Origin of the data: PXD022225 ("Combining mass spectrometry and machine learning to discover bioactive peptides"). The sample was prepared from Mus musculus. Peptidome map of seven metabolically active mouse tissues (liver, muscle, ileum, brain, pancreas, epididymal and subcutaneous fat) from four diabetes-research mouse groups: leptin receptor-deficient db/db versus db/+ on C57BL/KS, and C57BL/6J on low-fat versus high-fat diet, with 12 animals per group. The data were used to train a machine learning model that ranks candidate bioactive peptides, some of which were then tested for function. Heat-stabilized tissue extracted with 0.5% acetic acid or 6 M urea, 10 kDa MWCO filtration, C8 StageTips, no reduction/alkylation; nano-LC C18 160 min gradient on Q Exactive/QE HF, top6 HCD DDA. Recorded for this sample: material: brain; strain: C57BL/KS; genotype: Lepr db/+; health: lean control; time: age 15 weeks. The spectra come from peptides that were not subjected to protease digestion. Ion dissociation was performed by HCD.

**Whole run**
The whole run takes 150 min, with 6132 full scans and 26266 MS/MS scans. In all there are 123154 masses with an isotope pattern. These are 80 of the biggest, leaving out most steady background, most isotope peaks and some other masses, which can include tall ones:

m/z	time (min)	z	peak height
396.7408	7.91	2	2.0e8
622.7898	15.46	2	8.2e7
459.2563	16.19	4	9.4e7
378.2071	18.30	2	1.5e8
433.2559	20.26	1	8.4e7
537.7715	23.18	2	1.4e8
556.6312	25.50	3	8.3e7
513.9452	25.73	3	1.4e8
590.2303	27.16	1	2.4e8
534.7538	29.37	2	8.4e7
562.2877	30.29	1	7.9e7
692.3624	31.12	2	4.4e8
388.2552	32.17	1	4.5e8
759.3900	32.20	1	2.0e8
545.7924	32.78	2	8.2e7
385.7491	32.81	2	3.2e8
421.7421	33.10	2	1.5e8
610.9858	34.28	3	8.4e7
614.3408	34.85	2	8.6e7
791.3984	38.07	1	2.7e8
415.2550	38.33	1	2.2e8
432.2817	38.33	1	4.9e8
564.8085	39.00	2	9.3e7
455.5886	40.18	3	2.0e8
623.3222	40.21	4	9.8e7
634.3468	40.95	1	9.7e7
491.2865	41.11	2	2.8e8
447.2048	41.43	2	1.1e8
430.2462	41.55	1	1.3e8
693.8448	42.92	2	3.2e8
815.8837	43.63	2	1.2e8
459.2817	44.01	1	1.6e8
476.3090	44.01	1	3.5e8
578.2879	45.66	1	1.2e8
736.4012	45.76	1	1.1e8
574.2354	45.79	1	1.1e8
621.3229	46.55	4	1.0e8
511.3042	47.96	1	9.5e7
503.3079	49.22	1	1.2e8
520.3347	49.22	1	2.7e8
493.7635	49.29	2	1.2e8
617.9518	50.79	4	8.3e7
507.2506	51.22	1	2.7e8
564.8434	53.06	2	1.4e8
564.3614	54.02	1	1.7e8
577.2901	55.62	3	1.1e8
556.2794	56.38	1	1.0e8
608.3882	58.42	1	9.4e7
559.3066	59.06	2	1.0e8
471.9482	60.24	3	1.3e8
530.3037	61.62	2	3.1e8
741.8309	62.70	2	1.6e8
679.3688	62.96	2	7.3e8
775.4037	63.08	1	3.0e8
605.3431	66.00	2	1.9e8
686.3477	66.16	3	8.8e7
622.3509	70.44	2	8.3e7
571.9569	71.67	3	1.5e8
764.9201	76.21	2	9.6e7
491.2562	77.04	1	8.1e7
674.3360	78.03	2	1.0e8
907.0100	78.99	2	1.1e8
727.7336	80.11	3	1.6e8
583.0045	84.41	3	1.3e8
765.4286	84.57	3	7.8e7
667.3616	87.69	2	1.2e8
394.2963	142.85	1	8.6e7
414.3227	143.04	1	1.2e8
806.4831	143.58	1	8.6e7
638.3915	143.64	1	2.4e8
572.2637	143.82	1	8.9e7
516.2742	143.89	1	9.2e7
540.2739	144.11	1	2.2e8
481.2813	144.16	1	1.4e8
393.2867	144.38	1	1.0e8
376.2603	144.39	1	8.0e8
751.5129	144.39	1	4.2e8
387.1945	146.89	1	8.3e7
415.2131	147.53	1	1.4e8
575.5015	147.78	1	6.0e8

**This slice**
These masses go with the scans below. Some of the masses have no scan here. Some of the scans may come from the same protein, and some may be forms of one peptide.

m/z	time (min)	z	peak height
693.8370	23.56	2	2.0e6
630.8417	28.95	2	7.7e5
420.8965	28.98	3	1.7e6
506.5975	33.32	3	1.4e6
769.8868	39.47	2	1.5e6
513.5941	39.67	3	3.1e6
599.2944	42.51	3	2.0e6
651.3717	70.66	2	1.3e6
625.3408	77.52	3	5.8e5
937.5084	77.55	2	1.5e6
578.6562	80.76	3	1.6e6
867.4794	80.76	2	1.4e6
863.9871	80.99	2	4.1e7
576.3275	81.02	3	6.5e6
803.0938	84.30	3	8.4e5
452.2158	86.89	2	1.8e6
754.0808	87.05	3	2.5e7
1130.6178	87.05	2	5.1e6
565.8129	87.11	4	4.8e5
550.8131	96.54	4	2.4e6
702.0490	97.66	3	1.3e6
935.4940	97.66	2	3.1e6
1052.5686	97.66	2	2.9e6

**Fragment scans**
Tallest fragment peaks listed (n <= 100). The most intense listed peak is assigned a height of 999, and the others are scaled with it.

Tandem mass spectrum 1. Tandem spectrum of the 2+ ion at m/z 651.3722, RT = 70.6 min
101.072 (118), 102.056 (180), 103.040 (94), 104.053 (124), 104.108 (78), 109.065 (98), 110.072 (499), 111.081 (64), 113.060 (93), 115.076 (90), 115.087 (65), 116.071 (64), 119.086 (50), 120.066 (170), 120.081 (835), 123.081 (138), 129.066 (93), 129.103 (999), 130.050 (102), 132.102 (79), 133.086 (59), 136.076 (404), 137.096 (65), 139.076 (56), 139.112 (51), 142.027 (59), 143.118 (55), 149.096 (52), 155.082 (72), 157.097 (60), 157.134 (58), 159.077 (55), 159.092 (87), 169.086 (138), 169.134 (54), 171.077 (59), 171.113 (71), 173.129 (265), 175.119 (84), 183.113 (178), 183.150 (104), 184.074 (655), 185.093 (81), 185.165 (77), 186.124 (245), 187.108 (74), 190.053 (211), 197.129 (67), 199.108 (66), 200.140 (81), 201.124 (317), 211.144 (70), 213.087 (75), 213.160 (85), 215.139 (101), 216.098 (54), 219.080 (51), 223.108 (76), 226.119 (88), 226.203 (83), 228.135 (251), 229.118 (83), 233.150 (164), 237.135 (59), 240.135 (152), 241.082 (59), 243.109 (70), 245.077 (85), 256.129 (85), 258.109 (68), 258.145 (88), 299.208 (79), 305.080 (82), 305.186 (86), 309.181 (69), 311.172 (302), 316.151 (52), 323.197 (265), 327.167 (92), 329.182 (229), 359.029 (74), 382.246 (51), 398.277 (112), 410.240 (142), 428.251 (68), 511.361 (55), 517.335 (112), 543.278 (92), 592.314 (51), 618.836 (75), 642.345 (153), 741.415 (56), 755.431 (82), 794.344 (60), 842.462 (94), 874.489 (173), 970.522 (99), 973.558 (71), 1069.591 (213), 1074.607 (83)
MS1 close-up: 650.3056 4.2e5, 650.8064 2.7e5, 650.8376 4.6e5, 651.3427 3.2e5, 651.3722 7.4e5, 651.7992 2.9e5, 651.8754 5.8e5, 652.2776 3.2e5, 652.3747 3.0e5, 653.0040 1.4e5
Peak identities: 120.07: y1, 233.15: y2, 517.34: y5, 874.49: y8, 973.56: y9, 1074.61: y10, 129.07: b2, 228.14: b3, 329.18: b4, 428.25: b5, 543.28: b6, 970.52: b10, 1069.59: b11, 102.06: y1-H2O, 215.14: y2-H2O, 311.17: b4-H2O, 410.24: b5-H2O, 101.07: a2, 200.14: a3, 240.14: internal GVT-H2O, 258.15: internal GVT, 299.21: internal LGK, 316.15: internal TVD, 398.28: internal LGKV
Call: AGVTVDELGKVLT - near certain
Protein: Phosphatidylethanolamine-binding protein 1 (Pebp1, P70296)

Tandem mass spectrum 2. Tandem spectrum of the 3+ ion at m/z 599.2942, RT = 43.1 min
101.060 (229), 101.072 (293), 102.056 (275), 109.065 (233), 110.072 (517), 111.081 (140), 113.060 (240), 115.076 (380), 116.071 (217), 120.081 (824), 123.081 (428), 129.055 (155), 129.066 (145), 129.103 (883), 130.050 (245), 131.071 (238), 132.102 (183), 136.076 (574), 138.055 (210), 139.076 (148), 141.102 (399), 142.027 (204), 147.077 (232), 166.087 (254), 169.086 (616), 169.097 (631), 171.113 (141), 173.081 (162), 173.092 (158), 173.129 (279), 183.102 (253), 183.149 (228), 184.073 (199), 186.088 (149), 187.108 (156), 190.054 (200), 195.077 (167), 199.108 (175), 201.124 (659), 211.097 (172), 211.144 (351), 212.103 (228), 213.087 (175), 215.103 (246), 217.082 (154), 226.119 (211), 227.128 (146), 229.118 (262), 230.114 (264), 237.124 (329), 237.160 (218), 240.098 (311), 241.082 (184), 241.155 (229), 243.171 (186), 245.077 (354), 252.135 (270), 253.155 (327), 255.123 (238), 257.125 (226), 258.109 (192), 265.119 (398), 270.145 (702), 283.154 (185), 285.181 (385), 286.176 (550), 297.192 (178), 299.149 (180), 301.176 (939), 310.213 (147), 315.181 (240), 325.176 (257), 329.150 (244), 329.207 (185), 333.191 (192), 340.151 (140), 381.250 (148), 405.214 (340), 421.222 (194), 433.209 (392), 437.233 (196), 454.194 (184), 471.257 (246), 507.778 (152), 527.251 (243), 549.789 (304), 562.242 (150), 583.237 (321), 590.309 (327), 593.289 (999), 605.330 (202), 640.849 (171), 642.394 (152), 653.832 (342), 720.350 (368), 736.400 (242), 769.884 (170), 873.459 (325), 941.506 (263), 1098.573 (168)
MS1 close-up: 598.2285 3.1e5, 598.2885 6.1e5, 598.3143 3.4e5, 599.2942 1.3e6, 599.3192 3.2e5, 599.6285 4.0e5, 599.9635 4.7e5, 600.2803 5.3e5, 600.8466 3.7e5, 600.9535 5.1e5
Peak identities: 736.40: y6, 873.46: y7, 437.23: y7²⁺, 1098.57: y9, 549.79: y9²⁺, 720.35: y12²⁺, 769.88: y13²⁺, 258.11: b2, 653.83: y11-H2O²⁺, 240.10: b2-H2O, 241.08: b2-NH3, 340.15: b3-NH3, 454.19: b4-H2O, 583.24: b5-H2O, 101.07: a1, 230.11: a2, 593.29: precursor-H2O³⁺, 102.06: imm. E, 110.07: imm. H, 136.08: imm. Y
Call: QEVDEPPQHALRVDY - very likely
Protein: Phosphatidylethanolamine-binding protein 1 (Pebp1, P70296)

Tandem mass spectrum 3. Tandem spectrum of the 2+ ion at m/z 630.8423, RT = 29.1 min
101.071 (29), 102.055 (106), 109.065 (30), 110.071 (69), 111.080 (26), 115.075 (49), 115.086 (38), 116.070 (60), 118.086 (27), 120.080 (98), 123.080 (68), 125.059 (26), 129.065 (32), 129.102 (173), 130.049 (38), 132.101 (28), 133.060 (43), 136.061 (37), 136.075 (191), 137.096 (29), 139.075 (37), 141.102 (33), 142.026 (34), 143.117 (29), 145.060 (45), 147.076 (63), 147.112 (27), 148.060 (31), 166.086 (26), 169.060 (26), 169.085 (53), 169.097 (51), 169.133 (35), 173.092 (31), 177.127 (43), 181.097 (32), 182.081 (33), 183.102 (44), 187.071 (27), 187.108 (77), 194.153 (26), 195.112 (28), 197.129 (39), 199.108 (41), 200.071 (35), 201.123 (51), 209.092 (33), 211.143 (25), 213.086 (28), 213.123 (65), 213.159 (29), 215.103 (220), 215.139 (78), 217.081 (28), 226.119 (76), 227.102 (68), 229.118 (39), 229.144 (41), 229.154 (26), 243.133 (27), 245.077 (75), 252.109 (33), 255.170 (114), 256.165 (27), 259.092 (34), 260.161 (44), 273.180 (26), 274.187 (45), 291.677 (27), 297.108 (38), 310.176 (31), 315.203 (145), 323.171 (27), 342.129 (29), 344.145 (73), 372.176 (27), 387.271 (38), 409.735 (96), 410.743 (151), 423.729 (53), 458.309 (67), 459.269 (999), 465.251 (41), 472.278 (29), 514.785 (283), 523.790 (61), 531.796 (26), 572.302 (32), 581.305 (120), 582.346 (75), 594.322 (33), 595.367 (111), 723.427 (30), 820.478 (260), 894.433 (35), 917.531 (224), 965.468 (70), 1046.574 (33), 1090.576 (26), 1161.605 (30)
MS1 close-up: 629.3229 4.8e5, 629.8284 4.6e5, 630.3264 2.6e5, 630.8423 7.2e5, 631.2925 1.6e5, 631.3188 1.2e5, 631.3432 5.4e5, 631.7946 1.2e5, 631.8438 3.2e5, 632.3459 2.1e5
Peak identities: 118.09: y1, 274.19: y2, 387.27: y3, 458.31: y4, 595.37: y5, 723.43: y6, 820.48: y7, 410.74: y7²⁺, 917.53: y8, 459.27: y8²⁺, 1046.57: y9, 523.79: y9²⁺, 1161.61: y10, 581.31: y10²⁺, 215.10: b2, 344.15: b3, 572.30: b10²⁺, 514.79: y9-H2O²⁺, 187.11: a2, 195.11: internal PP, 199.11: internal EP-CO, 209.09: internal EP-H2O, 217.08: internal DE-CO, 226.12: internal PQ, 227.10: internal EP, 245.08: internal DE, 323.17: internal PPQ, 342.13: internal DEP, 101.07: imm. Q, 102.06: imm. E, 110.07: imm. H
Call: VDEPPQHALRV - near certain
Protein: Phosphatidylethanolamine-binding protein 1 (Pebp1, P70296)

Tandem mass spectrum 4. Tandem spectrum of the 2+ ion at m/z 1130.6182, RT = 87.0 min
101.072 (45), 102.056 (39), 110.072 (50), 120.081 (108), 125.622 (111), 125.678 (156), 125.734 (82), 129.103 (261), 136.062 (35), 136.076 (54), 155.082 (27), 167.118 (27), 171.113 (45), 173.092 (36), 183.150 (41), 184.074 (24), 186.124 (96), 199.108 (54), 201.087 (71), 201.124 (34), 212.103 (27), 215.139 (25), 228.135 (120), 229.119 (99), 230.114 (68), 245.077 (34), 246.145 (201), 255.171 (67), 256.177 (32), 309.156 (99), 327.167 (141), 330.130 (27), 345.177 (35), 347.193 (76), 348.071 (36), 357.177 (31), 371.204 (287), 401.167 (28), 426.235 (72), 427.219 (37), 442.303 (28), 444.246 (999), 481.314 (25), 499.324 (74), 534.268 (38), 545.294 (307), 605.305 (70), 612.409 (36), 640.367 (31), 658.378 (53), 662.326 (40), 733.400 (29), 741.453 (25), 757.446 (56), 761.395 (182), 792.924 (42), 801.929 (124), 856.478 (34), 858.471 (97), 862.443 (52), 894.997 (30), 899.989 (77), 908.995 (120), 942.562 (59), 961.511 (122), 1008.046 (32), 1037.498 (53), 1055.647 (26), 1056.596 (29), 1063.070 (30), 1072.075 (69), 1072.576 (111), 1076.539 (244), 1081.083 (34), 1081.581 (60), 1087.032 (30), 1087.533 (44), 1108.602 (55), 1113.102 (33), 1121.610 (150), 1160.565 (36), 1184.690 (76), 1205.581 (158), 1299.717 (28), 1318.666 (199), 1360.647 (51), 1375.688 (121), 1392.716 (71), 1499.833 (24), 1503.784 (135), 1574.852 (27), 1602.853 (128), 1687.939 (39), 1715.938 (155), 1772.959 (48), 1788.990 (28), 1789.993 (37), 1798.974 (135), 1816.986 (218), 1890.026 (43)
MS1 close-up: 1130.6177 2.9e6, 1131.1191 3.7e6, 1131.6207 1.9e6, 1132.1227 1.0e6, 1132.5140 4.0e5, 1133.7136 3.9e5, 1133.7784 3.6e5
Peak identities: 246.15: y2, 347.19: y3, 444.25: y4, 545.29: y5, 658.38: y6, 757.45: y7, 942.56: y9, 1055.65: y10, 1184.69: y11, 1299.72: y12, 1499.83: y14, 1890.03: y18, 256.18: b2, 371.20: b3, 534.27: b4, 605.31: b5, 662.33: b6, 761.40: b7, 862.44: b8, 961.51: b9, 1076.54: b10, 1205.58: b11, 1318.67: b12, 1375.69: b13, 1503.78: b14, 1602.85: b15, 801.93: b15²⁺, 1715.94: b16, 858.47: b16²⁺, 1816.99: b17, 909.00: b17²⁺, 1008.05: b19²⁺, 1072.08: b20²⁺, 228.14: y2-H2O, 229.12: y2-NH3, 426.24: y4-H2O, 427.22: y4-NH3, 640.37: y6-H2O, 792.92: b15-H2O²⁺, 1798.97: b17-H2O, 899.99: b17-H2O²⁺, 1063.07: b20-H2O²⁺, 733.40: a7, 1574.85: a15, 1687.94: a16, 1788.99: a17, 1121.61: precursor-H2O²⁺, 171.11: internal LG, 186.12: internal GK, 199.11: internal TP, 201.12: internal VT, 212.10: internal TQ-H2O, 215.14: internal LT, 230.11: internal TQ, 245.08: internal DE, 309.16: internal PTQ-H2O, 327.17: internal PTQ, 442.30: internal KVLT, 101.07: imm. Q, 102.06: imm. E, 136.08: imm. Y, 1072.58: b20²⁺ isotope, 1789.99: a17 isotope
Call: RVDYAGVTVDELGKVLTPTQV - near certain
Protein: Phosphatidylethanolamine-binding protein 1 (Pebp1, P70296)

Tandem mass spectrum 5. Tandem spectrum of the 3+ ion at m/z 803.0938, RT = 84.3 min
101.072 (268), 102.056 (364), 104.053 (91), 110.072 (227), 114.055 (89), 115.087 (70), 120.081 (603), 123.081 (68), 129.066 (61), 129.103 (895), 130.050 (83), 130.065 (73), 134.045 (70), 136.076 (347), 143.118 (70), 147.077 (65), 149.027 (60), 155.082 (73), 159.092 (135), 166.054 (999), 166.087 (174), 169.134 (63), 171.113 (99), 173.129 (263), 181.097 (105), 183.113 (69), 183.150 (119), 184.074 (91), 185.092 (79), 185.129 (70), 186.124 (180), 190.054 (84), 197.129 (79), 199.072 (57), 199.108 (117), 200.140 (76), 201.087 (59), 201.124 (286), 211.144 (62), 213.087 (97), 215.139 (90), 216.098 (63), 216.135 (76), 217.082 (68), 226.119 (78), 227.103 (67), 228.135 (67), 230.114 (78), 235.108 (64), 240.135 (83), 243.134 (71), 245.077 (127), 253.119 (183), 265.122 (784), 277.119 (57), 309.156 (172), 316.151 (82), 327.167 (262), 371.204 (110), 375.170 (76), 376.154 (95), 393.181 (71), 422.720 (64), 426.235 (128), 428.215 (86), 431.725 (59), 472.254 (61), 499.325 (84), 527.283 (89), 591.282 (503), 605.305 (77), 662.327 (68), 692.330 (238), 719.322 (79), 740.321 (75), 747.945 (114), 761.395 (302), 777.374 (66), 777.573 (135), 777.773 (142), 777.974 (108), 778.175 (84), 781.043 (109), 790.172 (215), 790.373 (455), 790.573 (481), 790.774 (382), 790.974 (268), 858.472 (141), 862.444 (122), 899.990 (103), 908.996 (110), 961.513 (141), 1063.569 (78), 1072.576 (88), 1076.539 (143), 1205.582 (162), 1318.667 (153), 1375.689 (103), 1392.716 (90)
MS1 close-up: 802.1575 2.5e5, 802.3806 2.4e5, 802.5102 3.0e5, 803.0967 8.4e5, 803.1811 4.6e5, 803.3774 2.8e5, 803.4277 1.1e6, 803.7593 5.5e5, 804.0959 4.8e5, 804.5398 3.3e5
Relative to scan 4, the neutral mass is about 147.04 Da heavier. Shared peaks include that scan's b8, b9, b10, b11, b12, b13, b16²⁺ and b17²⁺. Moved by the same mass: that scan's y2 to 393.18 (y3 here), y4 to 591.28 (y5 here), y5 to 692.33 (y6 here).
Peak identities: 166.05: y1, 265.12: y2, 393.18: y3, 591.28: y5, 692.33: y6, 371.20: b3, 605.31: b5, 662.33: b6, 761.40: b7, 862.44: b8, 431.73: b8²⁺, 961.51: b9, 1076.54: b10, 1205.58: b11, 1318.67: b12, 1375.69: b13, 858.47: b16²⁺, 909.00: b17²⁺, 201.12: y2-CH4SO, 375.17: y3-H2O, 376.15: y3-NH3, 527.28: y5-CH4SO, 1072.58: y10-NH3, 422.72: b8-H2O²⁺, 472.25: b9-H2O²⁺, 899.99: b17-H2O²⁺, 1063.57: b20-NH3²⁺, 228.14: internal AGV, 309.16: internal PTQ-H2O, 316.15: internal TVD, 327.17: internal PTQ, 426.24: internal PTQV, 428.22: internal TPTQ, 101.07: imm. Q, 102.06: imm. E, 104.05: imm. M, 136.08: imm. Y
Call: RVDYAGVTVDELGKVLTPTQVM[Oxidation] - near certain
Protein: Phosphatidylethanolamine-binding protein 1 (Pebp1, P70296)

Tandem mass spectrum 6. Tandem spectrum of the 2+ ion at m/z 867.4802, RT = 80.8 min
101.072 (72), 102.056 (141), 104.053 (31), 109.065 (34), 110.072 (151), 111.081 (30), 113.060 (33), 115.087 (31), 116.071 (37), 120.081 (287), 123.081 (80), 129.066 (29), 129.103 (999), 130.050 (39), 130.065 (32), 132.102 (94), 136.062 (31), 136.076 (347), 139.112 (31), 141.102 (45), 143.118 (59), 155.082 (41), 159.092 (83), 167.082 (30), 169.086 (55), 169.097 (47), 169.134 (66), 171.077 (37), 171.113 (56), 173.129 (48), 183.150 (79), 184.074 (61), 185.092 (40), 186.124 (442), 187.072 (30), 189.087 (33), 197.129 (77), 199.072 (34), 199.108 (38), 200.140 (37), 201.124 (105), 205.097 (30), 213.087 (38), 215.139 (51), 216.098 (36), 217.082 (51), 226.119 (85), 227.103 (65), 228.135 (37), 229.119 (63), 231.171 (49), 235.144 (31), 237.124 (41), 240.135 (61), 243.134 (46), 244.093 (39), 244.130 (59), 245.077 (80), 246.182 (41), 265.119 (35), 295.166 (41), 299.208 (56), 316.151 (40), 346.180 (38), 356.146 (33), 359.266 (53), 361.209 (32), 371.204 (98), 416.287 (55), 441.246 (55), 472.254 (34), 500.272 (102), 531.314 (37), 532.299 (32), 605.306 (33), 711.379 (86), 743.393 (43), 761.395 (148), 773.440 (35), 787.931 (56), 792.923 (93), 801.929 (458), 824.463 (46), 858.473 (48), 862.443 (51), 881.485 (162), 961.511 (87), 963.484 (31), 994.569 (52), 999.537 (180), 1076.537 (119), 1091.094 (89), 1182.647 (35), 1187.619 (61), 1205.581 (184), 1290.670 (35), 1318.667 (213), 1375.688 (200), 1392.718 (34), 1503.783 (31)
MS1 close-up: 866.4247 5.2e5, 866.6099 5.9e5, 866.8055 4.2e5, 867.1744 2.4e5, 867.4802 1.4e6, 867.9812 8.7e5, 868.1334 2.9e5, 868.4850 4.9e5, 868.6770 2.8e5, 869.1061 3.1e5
Compared with scan 4, this peptide measures about 526.28 Da lighter. The peaks in common include scan 4's b8, b9, b10, b11, b12, b13, b14 and b15²⁺. Moved by the same mass: scan 4's y6 to 132.10 (y1 here), y7 to 231.17 (y2 here), y9 to 416.29 (y4 here), y12 to 773.44 (y7 here).
Peak identities: 132.10: y1, 231.17: y2, 359.27: y3, 416.29: y4, 773.44: y7, 371.20: b3, 605.31: b5, 761.40: b7, 862.44: b8, 961.51: b9, 1076.54: b10, 1205.58: b11, 1318.67: b12, 1375.69: b13, 1503.78: b14, 801.93: b15²⁺, 472.25: b9-H2O²⁺, 792.92: b15-H2O²⁺, 1290.67: a12, 858.47: precursor-H2O²⁺, 228.14: internal AGV, 299.21: internal LGK, 316.15: internal TVD, 102.06: imm. E, 136.08: imm. Y
Call: RVDYAGVTVDELGKVL - near certain
Protein: Phosphatidylethanolamine-binding protein 1 (Pebp1, P70296)

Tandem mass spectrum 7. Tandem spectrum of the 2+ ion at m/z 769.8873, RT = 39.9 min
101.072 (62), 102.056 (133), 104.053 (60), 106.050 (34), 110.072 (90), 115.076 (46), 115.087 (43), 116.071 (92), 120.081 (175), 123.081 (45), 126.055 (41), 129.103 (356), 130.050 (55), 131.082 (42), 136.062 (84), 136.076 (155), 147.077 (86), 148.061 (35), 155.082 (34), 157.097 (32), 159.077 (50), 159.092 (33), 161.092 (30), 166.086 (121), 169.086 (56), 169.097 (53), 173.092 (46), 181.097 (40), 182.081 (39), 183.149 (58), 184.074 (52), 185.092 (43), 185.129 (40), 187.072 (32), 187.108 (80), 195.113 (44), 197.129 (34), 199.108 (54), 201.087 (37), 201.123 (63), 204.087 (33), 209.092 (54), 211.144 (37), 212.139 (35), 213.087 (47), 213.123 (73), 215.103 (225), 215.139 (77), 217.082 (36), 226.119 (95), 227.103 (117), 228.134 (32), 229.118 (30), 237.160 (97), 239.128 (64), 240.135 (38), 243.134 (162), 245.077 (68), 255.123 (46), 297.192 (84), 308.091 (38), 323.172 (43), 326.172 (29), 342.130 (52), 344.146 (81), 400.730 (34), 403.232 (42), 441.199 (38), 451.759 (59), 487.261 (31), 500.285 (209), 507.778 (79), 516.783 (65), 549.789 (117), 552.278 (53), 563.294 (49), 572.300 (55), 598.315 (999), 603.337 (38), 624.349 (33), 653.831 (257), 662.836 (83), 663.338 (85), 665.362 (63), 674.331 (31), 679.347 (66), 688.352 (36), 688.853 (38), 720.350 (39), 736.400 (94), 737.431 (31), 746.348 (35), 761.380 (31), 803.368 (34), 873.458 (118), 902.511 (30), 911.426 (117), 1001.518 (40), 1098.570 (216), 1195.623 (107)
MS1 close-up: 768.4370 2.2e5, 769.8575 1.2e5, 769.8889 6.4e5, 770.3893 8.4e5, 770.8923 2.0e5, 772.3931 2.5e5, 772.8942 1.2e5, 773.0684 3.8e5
Against scan 2, the neutral mass is about 257.10 Da lighter. Shared peaks include scan 2's y6, y7, y9, y9²⁺ and y12²⁺.
Peak identities: 182.08: y1, 552.28: y4, 665.36: y5, 736.40: y6, 873.46: y7, 1001.52: y8, 1098.57: y9, 549.79: y9²⁺, 1195.62: y10, 598.32: y10²⁺, 662.84: y11²⁺, 720.35: y12²⁺, 215.10: b2, 344.15: b3, 441.20: b4, 803.37: b7, 572.30: b10²⁺, 679.35: b12²⁺, 653.83: y11-H2O²⁺, 563.29: b10-H2O²⁺, 187.11: a2, 323.17: internal PPQ, 342.13: internal DEP, 101.07: imm. Q, 102.06: imm. E, 110.07: imm. H, 136.08: imm. Y, 663.34: y11²⁺ isotope
Call: VDEPPQHALRVDY - near certain
Protein: Phosphatidylethanolamine-binding protein 1 (Pebp1, P70296)

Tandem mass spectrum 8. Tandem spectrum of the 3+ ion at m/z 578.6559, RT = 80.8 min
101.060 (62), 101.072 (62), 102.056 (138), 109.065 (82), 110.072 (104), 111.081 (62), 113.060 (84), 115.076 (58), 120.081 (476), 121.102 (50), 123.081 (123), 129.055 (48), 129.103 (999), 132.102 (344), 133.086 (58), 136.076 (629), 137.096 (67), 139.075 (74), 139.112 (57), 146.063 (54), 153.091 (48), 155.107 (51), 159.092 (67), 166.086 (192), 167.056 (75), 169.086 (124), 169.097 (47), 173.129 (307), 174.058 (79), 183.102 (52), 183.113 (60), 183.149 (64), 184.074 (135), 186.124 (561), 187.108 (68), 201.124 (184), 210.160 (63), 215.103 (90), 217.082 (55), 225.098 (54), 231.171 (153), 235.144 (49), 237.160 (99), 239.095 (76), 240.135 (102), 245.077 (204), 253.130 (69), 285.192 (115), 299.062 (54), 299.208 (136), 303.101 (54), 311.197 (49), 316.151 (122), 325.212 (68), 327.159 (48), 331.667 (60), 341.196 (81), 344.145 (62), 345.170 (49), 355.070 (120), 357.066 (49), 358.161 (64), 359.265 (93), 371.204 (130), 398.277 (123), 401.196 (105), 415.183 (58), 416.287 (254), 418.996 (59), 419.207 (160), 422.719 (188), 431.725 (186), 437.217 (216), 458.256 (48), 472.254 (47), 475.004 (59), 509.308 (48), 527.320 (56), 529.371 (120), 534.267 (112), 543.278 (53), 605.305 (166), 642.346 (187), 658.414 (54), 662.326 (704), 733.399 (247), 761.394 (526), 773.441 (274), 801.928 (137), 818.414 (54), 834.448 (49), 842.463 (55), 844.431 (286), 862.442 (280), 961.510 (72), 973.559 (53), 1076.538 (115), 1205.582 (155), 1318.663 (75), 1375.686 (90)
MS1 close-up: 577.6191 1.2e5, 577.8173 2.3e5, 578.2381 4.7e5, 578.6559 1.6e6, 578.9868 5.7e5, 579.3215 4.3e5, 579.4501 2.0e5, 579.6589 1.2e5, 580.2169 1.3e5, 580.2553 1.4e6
The same neutral mass as scan 6, in a different charge state and at about the same time. Shared peaks include scan 6's b12, b13, b15²⁺, y1, y2, y3, y4 and y7.
Peak identities: 132.10: y1, 231.17: y2, 359.27: y3, 416.29: y4, 529.37: y5, 658.41: y6, 773.44: y7, 973.56: y9, 371.20: b3, 534.27: b4, 605.31: b5, 662.33: b6, 331.67: b6²⁺, 761.39: b7, 862.44: b8, 431.73: b8²⁺, 961.51: b9, 1076.54: b10, 1205.58: b11, 1318.66: b12, 1375.69: b13, 801.93: b15²⁺, 398.28: y4-H2O, 120.08: b2-NH3²⁺, 844.43: b8-H2O, 422.72: b8-H2O²⁺, 472.25: b9-H2O²⁺, 733.40: a7, 834.45: a8, 173.13: internal VT-CO, 183.11: internal VT-H2O, 186.12: internal GK, 187.11: internal VD-CO, 201.12: internal VT, 215.10: internal VD, 217.08: internal DE-CO, 245.08: internal DE, 285.19: internal GKV, 299.21: internal LGK, 316.15: internal TVD, 344.15: internal VDE, 358.16: internal DEL, 415.18: internal DELG, 102.06: imm. E, 136.08: imm. Y
Call: RVDYAGVTVDELGKVL - near certain
Protein: Phosphatidylethanolamine-binding protein 1 (Pebp1, P70296)

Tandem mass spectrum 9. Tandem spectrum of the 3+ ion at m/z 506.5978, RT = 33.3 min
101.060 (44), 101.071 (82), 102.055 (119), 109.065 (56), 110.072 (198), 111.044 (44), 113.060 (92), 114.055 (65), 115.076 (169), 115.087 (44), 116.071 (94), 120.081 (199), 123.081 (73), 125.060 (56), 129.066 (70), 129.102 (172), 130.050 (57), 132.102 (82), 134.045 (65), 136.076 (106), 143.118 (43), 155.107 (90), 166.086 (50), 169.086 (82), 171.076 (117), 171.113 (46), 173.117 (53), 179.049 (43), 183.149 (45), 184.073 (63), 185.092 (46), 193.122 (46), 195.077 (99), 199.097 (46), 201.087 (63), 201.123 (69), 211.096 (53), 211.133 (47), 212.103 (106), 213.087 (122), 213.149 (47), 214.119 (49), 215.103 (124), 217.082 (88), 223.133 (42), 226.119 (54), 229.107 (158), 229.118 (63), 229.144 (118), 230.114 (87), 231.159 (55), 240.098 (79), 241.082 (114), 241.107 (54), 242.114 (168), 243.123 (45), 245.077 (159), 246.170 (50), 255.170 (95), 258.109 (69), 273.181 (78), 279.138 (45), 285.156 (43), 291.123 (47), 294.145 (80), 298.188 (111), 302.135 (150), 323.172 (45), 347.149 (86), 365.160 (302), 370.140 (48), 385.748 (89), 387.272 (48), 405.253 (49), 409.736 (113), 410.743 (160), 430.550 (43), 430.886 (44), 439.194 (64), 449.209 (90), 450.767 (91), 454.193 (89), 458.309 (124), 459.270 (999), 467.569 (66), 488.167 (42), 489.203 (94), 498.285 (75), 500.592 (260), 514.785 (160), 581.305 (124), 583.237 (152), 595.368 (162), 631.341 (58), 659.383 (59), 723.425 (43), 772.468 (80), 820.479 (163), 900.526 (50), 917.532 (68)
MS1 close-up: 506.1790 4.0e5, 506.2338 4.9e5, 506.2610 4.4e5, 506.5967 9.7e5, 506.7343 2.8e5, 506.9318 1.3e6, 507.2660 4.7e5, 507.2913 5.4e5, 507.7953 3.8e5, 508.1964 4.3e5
Against scan 3, the neutral mass is about 257.10 Da heavier. Recurring here: that scan's y4, y5, y6, y7, y7²⁺, y8, y8²⁺ and y10²⁺.
Peak identities: 387.27: y3, 458.31: y4, 595.37: y5, 298.19: y5²⁺, 723.43: y6, 820.48: y7, 410.74: y7²⁺, 917.53: y8, 459.27: y8²⁺, 581.31: y10²⁺, 258.11: b2, 514.79: y9-H2O²⁺, 240.10: b2-H2O, 241.08: b2-NH3, 454.19: b4-H2O, 583.24: b5-H2O, 101.07: a1, 230.11: a2, 500.59: precursor-H2O³⁺, 323.17: internal PPQ, 102.06: imm. E, 110.07: imm. H
Call: QEVDEPPQHALRV - near certain
Protein: Phosphatidylethanolamine-binding protein 1 (Pebp1, P70296)

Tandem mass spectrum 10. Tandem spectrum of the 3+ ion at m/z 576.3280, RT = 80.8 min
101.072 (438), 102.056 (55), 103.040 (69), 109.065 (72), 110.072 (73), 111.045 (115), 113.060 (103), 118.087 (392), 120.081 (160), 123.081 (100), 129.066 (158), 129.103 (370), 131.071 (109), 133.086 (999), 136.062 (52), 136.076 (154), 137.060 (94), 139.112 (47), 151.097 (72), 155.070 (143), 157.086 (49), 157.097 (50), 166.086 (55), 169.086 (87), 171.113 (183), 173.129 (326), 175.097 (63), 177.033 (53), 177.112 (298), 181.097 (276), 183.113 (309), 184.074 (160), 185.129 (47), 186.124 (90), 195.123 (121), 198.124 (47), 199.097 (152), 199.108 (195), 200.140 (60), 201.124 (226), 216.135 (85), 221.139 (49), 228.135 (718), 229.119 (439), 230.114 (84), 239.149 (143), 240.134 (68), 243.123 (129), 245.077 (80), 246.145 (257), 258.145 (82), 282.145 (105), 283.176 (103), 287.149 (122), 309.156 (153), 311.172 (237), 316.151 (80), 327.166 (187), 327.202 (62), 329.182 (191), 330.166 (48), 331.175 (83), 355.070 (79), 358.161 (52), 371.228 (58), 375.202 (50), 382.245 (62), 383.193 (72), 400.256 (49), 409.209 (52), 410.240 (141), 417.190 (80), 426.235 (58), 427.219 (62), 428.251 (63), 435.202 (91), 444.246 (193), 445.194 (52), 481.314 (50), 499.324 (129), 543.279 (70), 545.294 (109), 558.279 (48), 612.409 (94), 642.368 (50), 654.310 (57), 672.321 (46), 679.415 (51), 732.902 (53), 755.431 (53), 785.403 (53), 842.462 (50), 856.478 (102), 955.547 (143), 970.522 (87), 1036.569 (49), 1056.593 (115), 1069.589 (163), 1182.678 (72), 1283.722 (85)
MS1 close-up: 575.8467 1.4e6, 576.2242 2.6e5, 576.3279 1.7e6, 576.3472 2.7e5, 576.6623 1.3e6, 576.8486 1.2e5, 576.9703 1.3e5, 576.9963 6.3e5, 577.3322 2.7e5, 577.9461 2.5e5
Relative to scan 1, the neutral mass is about 425.23 Da heavier. Recurring here: scan 1's b2, b3, b4, b5, b6, b10 and b11. Shifted by that mass: that scan's y1 to 545.29 (y5 here).
Peak identities: 118.09: y1, 246.15: y2, 444.25: y4, 545.29: y5, 129.07: b2, 228.14: b3, 329.18: b4, 428.25: b5, 543.28: b6, 672.32: b7, 785.40: b8, 970.52: b10, 1069.59: b11, 1182.68: b12, 1283.72: b13, 642.37: b13²⁺, 229.12: y2-NH3, 330.17: y3-NH3, 426.24: y4-H2O, 427.22: y4-NH3, 311.17: b4-H2O, 410.24: b5-H2O, 654.31: b7-H2O, 732.90: b15-NH3²⁺, 101.07: a2, 200.14: a3, 400.26: a5, 240.13: internal GVT-H2O, 258.15: internal GVT, 309.16: internal PTQ-H2O, 316.15: internal TVD, 327.17: internal PTQ, 358.16: internal DEL, 445.19: internal TVDE, 102.06: imm. E
Call: AGVTVDELGKVLTPTQV - near certain
Protein: Phosphatidylethanolamine-binding protein 1 (Pebp1, P70296)

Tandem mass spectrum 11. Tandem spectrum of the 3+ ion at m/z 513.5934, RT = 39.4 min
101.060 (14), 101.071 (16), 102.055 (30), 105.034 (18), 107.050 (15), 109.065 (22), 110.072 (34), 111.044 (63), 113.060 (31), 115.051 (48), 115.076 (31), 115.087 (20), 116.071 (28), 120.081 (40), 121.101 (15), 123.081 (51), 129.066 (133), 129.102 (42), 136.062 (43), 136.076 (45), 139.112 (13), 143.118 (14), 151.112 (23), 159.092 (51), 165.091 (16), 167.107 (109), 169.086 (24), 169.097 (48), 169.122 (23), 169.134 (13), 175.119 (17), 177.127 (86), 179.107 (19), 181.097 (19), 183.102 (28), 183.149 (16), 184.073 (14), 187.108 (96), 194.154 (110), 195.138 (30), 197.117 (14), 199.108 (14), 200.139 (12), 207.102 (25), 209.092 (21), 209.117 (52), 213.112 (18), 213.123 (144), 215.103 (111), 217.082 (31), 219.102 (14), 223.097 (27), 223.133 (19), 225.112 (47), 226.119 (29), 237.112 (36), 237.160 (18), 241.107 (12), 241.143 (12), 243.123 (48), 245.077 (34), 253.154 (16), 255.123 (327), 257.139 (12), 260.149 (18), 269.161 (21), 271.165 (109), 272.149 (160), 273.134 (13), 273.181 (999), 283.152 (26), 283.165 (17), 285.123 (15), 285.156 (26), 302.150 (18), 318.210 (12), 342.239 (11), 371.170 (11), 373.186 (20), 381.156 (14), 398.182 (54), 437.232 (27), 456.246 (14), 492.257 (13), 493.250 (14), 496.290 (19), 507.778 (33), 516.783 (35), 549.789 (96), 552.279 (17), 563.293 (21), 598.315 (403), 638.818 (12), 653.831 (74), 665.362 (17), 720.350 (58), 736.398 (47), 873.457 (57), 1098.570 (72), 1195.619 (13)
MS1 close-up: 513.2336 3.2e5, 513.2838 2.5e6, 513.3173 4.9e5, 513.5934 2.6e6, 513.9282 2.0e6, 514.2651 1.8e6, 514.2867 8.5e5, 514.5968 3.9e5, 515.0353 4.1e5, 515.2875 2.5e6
The same neutral mass as scan 7, in a different charge state. The peaks in common include that scan's y5, y6, y7, y9, y9²⁺, y10, y10²⁺ and y12²⁺.
Peak identities: 552.28: y4, 665.36: y5, 736.40: y6, 873.46: y7, 437.23: y7²⁺, 1098.57: y9, 549.79: y9²⁺, 1195.62: y10, 598.32: y10²⁺, 720.35: y12²⁺, 215.10: b2, 492.26: y8-H2O²⁺, 653.83: y11-H2O²⁺, 563.29: b10-H2O²⁺, 187.11: a2, 101.07: imm. Q, 102.06: imm. E, 110.07: imm. H, 136.08: imm. Y
Call: VDEPPQHALRVDY - near certain
Protein: Phosphatidylethanolamine-binding protein 1 (Pebp1, P70296)

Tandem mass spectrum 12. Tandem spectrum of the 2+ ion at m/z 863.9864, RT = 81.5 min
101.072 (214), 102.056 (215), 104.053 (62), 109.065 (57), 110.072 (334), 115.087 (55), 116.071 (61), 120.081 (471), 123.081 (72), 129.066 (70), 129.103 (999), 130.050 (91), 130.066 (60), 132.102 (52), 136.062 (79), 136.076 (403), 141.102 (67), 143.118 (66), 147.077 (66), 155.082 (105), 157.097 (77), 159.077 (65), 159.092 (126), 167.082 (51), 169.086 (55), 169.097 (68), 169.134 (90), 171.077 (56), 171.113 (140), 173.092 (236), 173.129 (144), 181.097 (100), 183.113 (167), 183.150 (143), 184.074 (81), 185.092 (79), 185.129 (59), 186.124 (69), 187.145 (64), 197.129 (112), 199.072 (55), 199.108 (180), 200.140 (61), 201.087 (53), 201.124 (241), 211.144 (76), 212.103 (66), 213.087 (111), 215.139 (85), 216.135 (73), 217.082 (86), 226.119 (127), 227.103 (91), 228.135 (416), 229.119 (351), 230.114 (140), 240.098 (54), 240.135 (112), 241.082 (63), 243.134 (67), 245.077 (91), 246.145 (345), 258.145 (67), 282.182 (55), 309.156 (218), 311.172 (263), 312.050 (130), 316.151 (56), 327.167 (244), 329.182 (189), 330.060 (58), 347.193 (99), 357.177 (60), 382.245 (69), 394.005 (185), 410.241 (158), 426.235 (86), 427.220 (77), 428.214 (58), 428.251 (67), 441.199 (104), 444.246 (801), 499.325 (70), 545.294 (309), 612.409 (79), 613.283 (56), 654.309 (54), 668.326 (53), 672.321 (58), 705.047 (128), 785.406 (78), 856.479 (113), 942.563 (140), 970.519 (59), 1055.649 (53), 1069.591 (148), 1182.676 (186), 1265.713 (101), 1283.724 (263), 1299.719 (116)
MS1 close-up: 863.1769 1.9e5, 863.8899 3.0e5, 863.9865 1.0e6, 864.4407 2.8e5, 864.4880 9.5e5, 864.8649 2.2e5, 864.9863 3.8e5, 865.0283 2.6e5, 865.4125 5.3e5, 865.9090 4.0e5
The same neutral mass as scan 10, in a different charge state. Recurring here: that scan's b8, b10, b11, b12, b13, y2, y4 and y5.
Peak identities: 246.15: y2, 347.19: y3, 444.25: y4, 545.29: y5, 942.56: y9, 1055.65: y10, 1299.72: y12, 129.07: b2, 228.14: b3, 329.18: b4, 428.25: b5, 672.32: b7, 785.41: b8, 970.52: b10, 1069.59: b11, 1182.68: b12, 1283.72: b13, 229.12: y2-NH3, 426.24: y4-H2O, 427.22: y4-NH3, 311.17: b4-H2O, 410.24: b5-H2O, 654.31: b7-H2O, 1265.71: b13-H2O, 101.07: a2, 200.14: a3, 240.14: internal GVT-H2O, 258.15: internal GVT, 309.16: internal PTQ-H2O, 316.15: internal TVD, 327.17: internal PTQ, 428.21: internal TPTQ, 102.06: imm. E
Call: AGVTVDELGKVLTPTQV - near certain
Protein: Phosphatidylethanolamine-binding protein 1 (Pebp1, P70296)

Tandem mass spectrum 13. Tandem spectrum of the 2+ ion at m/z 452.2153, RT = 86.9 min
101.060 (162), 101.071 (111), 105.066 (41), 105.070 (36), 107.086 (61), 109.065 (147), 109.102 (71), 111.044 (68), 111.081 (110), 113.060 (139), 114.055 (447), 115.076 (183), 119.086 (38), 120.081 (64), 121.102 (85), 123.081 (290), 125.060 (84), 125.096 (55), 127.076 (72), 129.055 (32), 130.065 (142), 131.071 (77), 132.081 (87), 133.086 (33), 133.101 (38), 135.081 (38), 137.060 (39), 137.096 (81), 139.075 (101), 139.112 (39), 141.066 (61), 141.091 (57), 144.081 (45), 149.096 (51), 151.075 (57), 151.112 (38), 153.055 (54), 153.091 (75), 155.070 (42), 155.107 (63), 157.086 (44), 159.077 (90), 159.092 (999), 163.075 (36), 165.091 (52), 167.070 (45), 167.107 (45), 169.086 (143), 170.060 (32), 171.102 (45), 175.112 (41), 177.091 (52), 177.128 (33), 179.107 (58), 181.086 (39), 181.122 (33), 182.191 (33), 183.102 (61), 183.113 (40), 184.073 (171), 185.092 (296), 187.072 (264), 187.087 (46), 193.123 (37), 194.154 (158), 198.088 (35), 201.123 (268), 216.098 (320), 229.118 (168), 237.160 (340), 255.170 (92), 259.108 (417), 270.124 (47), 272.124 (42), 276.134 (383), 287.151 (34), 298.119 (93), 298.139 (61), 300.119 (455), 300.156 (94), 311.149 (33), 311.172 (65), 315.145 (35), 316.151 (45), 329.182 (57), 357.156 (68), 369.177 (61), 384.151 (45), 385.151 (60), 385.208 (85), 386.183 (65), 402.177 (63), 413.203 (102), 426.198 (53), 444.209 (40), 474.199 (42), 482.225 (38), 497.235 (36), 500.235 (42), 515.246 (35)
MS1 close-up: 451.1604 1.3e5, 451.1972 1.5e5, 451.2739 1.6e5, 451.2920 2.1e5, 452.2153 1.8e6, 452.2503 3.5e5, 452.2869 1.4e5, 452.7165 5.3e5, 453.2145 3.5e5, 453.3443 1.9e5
Peak identities: 276.13: y2, 114.06: b1, 185.09: b2, 300.12: b3, 413.20: b4, 500.24: b5, 386.18: y3-H2O, 474.20: y4-NH3, 482.23: b5-H2O, 272.12: a3, 385.21: a4, 298.14: internal DIS-H2O, 300.16: internal ADI, 311.17: internal ISQ-H2O, 316.15: internal DIS, 329.18: internal ISQ, 402.18: internal SQW, 444.21: internal DISQ, 101.07: imm. Q, 159.09: imm. W
Call: [Acetyl]-AADISQWA - near certain
Protein: Phosphatidylethanolamine-binding protein 1 (Pebp1, P70296)

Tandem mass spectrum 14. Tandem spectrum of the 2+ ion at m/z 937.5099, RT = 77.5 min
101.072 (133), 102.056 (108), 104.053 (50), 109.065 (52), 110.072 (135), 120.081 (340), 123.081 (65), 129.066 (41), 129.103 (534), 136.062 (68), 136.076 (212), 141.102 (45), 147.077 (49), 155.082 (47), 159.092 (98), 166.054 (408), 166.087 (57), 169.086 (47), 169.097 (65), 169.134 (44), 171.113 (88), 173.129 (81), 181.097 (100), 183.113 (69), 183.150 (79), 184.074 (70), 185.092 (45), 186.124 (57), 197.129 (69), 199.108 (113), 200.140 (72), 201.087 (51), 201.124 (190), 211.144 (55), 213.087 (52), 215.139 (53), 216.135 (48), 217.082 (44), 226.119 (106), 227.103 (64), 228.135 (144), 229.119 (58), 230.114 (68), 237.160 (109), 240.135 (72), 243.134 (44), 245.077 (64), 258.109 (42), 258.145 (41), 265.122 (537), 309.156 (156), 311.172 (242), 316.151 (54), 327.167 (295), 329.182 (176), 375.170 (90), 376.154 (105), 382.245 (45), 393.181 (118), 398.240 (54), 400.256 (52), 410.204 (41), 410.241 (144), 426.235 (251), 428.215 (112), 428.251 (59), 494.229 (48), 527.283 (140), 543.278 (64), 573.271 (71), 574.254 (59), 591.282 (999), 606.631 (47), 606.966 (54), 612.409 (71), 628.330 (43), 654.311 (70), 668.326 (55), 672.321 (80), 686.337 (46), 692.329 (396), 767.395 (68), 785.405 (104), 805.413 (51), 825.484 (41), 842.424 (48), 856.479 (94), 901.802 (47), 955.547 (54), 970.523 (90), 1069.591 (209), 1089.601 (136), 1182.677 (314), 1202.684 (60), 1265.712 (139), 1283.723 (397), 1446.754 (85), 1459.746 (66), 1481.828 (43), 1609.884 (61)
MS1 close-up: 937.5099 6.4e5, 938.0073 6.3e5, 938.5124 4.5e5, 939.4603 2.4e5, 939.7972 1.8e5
Compared with scan 5, this peptide measures about 533.25 Da lighter. Recurring here: that scan's y1, y2, y3, y5 and y6. Shifted by that mass: scan 5's b7 to 228.14 (b3 here), b8 to 329.18 (b4 here), b9 to 428.25 (b5 here), b10 to 543.28 (b6 here), b11 to 672.32 (b7 here).
Peak identities: 166.05: y1, 265.12: y2, 393.18: y3, 494.23: y4, 591.28: y5, 692.33: y6, 805.41: y7, 1089.60: y10, 1202.68: y11, 1446.75: y13, 129.07: b2, 228.14: b3, 329.18: b4, 428.25: b5, 543.28: b6, 672.32: b7, 785.41: b8, 842.42: b9, 970.52: b10, 1069.59: b11, 1182.68: b12, 1283.72: b13, 1481.83: b15, 1609.88: b16, 201.12: y2-CH4SO, 375.17: y3-H2O, 376.15: y3-NH3, 527.28: y5-CH4SO, 573.27: y5-H2O, 574.25: y5-NH3, 628.33: y6-CH4SO, 311.17: b4-H2O, 410.24: b5-H2O, 654.31: b7-H2O, 767.40: b8-H2O, 1265.71: b13-H2O, 101.07: a2, 200.14: a3, 400.26: a5, 171.11: internal LG, 181.10: internal TP-H2O, 186.12: internal GK, 197.13: internal LT-H2O, 199.11: internal TP, 215.14: internal LT, 217.08: internal DE-CO, 230.11: internal TQ, 240.14: internal GVT-H2O, 243.13: internal EL, 245.08: internal DE, 258.15: internal GVT, 309.16: internal PTQ-H2O, 316.15: internal TVD, 327.17: internal PTQ, 426.24: internal PTQV, 428.22: internal TPTQ, 102.06: imm. E, 104.05: imm. M
Call: AGVTVDELGKVLTPTQVM[Oxidation] - near certain
Protein: Phosphatidylethanolamine-binding protein 1 (Pebp1, P70296)

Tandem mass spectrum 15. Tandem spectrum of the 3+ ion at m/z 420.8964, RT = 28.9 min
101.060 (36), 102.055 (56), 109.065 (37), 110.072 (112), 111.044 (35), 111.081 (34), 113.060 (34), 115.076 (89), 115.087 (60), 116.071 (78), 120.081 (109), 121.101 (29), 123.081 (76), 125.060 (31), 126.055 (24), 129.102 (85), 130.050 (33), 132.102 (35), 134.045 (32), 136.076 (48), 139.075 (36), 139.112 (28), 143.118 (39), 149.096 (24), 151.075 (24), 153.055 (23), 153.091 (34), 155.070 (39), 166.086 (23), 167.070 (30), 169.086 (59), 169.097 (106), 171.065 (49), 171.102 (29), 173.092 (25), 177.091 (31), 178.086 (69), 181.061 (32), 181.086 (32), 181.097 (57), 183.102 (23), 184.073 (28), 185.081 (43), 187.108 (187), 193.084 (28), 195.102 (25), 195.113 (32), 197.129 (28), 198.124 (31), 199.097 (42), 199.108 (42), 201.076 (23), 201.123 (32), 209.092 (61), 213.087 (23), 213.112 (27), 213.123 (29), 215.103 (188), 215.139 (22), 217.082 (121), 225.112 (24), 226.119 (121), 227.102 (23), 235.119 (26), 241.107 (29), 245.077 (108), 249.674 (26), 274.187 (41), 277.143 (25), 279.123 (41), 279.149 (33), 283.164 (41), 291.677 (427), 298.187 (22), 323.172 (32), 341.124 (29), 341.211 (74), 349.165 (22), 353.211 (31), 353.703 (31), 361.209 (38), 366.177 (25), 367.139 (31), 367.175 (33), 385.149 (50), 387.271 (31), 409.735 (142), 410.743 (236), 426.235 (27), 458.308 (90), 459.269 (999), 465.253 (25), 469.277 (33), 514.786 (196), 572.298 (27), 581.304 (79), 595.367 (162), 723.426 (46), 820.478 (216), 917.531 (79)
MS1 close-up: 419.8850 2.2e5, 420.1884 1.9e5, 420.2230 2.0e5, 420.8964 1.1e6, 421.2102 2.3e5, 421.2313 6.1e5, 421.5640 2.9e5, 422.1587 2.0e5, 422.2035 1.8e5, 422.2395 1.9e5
Same neutral mass as scan 3, in a different charge state and at about the same time. Shared peaks include that scan's y4, y5, y6, y7, y7²⁺, y8, y8²⁺ and y10²⁺.
Peak identities: 274.19: y2, 387.27: y3, 458.31: y4, 595.37: y5, 298.19: y5²⁺, 723.43: y6, 820.48: y7, 410.74: y7²⁺, 917.53: y8, 459.27: y8²⁺, 581.30: y10²⁺, 215.10: b2, 572.30: b10²⁺, 353.70: y6-NH3²⁺, 514.79: y9-H2O²⁺, 187.11: a2, 195.11: internal PP, 198.12: internal PQ-CO, 199.11: internal EP-CO, 209.09: internal EP-H2O, 217.08: internal DE-CO, 226.12: internal PQ, 227.10: internal EP, 245.08: internal DE, 323.17: internal PPQ, 102.06: imm. E, 110.07: imm. H
Call: VDEPPQHALRV - near certain
Protein: Phosphatidylethanolamine-binding protein 1 (Pebp1, P70296)

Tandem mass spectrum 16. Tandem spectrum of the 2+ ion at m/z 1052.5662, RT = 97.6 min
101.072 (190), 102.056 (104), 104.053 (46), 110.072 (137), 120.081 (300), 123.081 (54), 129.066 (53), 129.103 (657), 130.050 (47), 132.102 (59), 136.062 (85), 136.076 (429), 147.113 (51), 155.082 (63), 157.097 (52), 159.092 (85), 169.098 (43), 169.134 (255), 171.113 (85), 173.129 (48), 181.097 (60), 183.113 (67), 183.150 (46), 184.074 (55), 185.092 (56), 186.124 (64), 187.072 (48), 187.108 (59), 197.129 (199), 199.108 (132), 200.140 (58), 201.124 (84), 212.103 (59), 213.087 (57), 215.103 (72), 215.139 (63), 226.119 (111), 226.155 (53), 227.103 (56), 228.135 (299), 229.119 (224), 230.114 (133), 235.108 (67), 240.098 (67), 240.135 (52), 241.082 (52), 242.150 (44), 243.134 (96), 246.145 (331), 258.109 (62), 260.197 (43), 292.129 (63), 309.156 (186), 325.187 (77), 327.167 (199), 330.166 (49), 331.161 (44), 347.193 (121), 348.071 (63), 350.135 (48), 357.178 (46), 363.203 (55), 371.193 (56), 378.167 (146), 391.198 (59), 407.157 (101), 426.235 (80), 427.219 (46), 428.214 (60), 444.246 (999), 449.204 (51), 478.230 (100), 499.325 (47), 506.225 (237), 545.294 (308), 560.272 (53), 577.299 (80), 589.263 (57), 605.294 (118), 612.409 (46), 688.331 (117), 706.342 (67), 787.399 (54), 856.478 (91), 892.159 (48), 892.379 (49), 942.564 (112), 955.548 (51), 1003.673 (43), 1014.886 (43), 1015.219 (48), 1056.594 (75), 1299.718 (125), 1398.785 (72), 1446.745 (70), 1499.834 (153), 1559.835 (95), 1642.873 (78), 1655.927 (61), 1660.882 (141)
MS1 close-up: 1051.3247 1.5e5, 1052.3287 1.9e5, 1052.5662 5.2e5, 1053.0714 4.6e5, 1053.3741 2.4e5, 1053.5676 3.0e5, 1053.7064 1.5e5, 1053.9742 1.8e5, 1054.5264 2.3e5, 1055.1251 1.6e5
Relative to scan 4, the neutral mass is about 156.10 Da lighter. Recurring here: that scan's y2, y3, y4, y5, y9, y12 and y14. Moved by the same mass: scan 4's b3 to 215.10 (b2 here), b4 to 378.17 (b3 here), b5 to 449.20 (b4 here), b6 to 506.23 (b5 here), b7 to 605.29 (b6 here).
Peak identities: 246.15: y2, 347.19: y3, 444.25: y4, 545.29: y5, 942.56: y9, 1299.72: y12, 1398.79: y13, 1499.83: y14, 1655.93: y16, 215.10: b2, 378.17: b3, 449.20: b4, 506.23: b5, 605.29: b6, 706.34: b7, 1446.75: b14, 1559.84: b15, 1660.88: b16, 228.14: y2-H2O, 229.12: y2-NH3, 330.17: y3-NH3, 426.24: y4-H2O, 427.22: y4-NH3, 688.33: b7-H2O, 787.40: b8-H2O, 1642.87: b16-H2O, 187.11: a2, 478.23: a5, 577.30: a6, 129.07: internal AG, 129.10: internal GV-CO, 157.10: internal GV, 171.11: internal LG, 173.13: internal VT-CO, 181.10: internal TP-H2O, 183.11: internal VT-H2O, 186.12: internal GK, 197.13: internal LT-H2O, 199.11: internal TP, 201.12: internal VT, 212.10: internal TQ-H2O, 215.14: internal LT, 230.11: internal TQ, 235.11: internal YA, 243.13: internal EL, 292.13: internal YAG, 309.16: internal PTQ-H2O, 327.17: internal PTQ, 350.14: internal DYA, 391.20: internal YAGV, 407.16: internal DYAG, 428.21: internal TPTQ, 101.07: imm. Q, 102.06: imm. E, 136.08: imm. Y
Call: VDYAGVTVDELGKVLTPTQV - near certain
Protein: Phosphatidylethanolamine-binding protein 1 (Pebp1, P70296)

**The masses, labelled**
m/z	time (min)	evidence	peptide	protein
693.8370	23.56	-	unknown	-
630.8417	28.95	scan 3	VDEPPQHALRV	Pebp1
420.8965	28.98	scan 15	VDEPPQHALRV	Pebp1
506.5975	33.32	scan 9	QEVDEPPQHALRV	Pebp1
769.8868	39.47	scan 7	VDEPPQHALRVDY	Pebp1
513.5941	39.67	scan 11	VDEPPQHALRVDY	Pebp1
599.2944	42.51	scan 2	QEVDEPPQHALRVDY	Pebp1
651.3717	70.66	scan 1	AGVTVDELGKVLT	Pebp1
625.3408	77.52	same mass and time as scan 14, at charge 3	AGVTVDELGKVLTPTQVM[Oxidation]	Pebp1
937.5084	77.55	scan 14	AGVTVDELGKVLTPTQVM[Oxidation]	Pebp1
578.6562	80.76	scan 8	RVDYAGVTVDELGKVL	Pebp1
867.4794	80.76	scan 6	RVDYAGVTVDELGKVL	Pebp1
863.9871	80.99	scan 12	AGVTVDELGKVLTPTQV	Pebp1
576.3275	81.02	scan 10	AGVTVDELGKVLTPTQV	Pebp1
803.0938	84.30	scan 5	RVDYAGVTVDELGKVLTPTQVM[Oxidation]	Pebp1
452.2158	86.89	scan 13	[Acetyl]-AADISQWA	Pebp1
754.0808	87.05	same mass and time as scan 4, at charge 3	RVDYAGVTVDELGKVLTPTQV	Pebp1
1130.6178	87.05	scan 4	RVDYAGVTVDELGKVLTPTQV	Pebp1
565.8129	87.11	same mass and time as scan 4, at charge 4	RVDYAGVTVDELGKVLTPTQV	Pebp1
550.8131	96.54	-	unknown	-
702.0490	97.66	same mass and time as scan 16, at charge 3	VDYAGVTVDELGKVLTPTQV	Pebp1
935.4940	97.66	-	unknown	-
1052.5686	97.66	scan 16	VDYAGVTVDELGKVLTPTQV	Pebp1

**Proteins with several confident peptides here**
- Scans 1, 2, 3, 4, 5, 6, 7, 8, 9, 10, 11, 12, 13, 14, 15 and 16: 12 peptides of Phosphatidylethanolamine-binding protein 1 (Pebp1, P70296). These scans cover residues 2-9 and 15-47 of its 187 residues.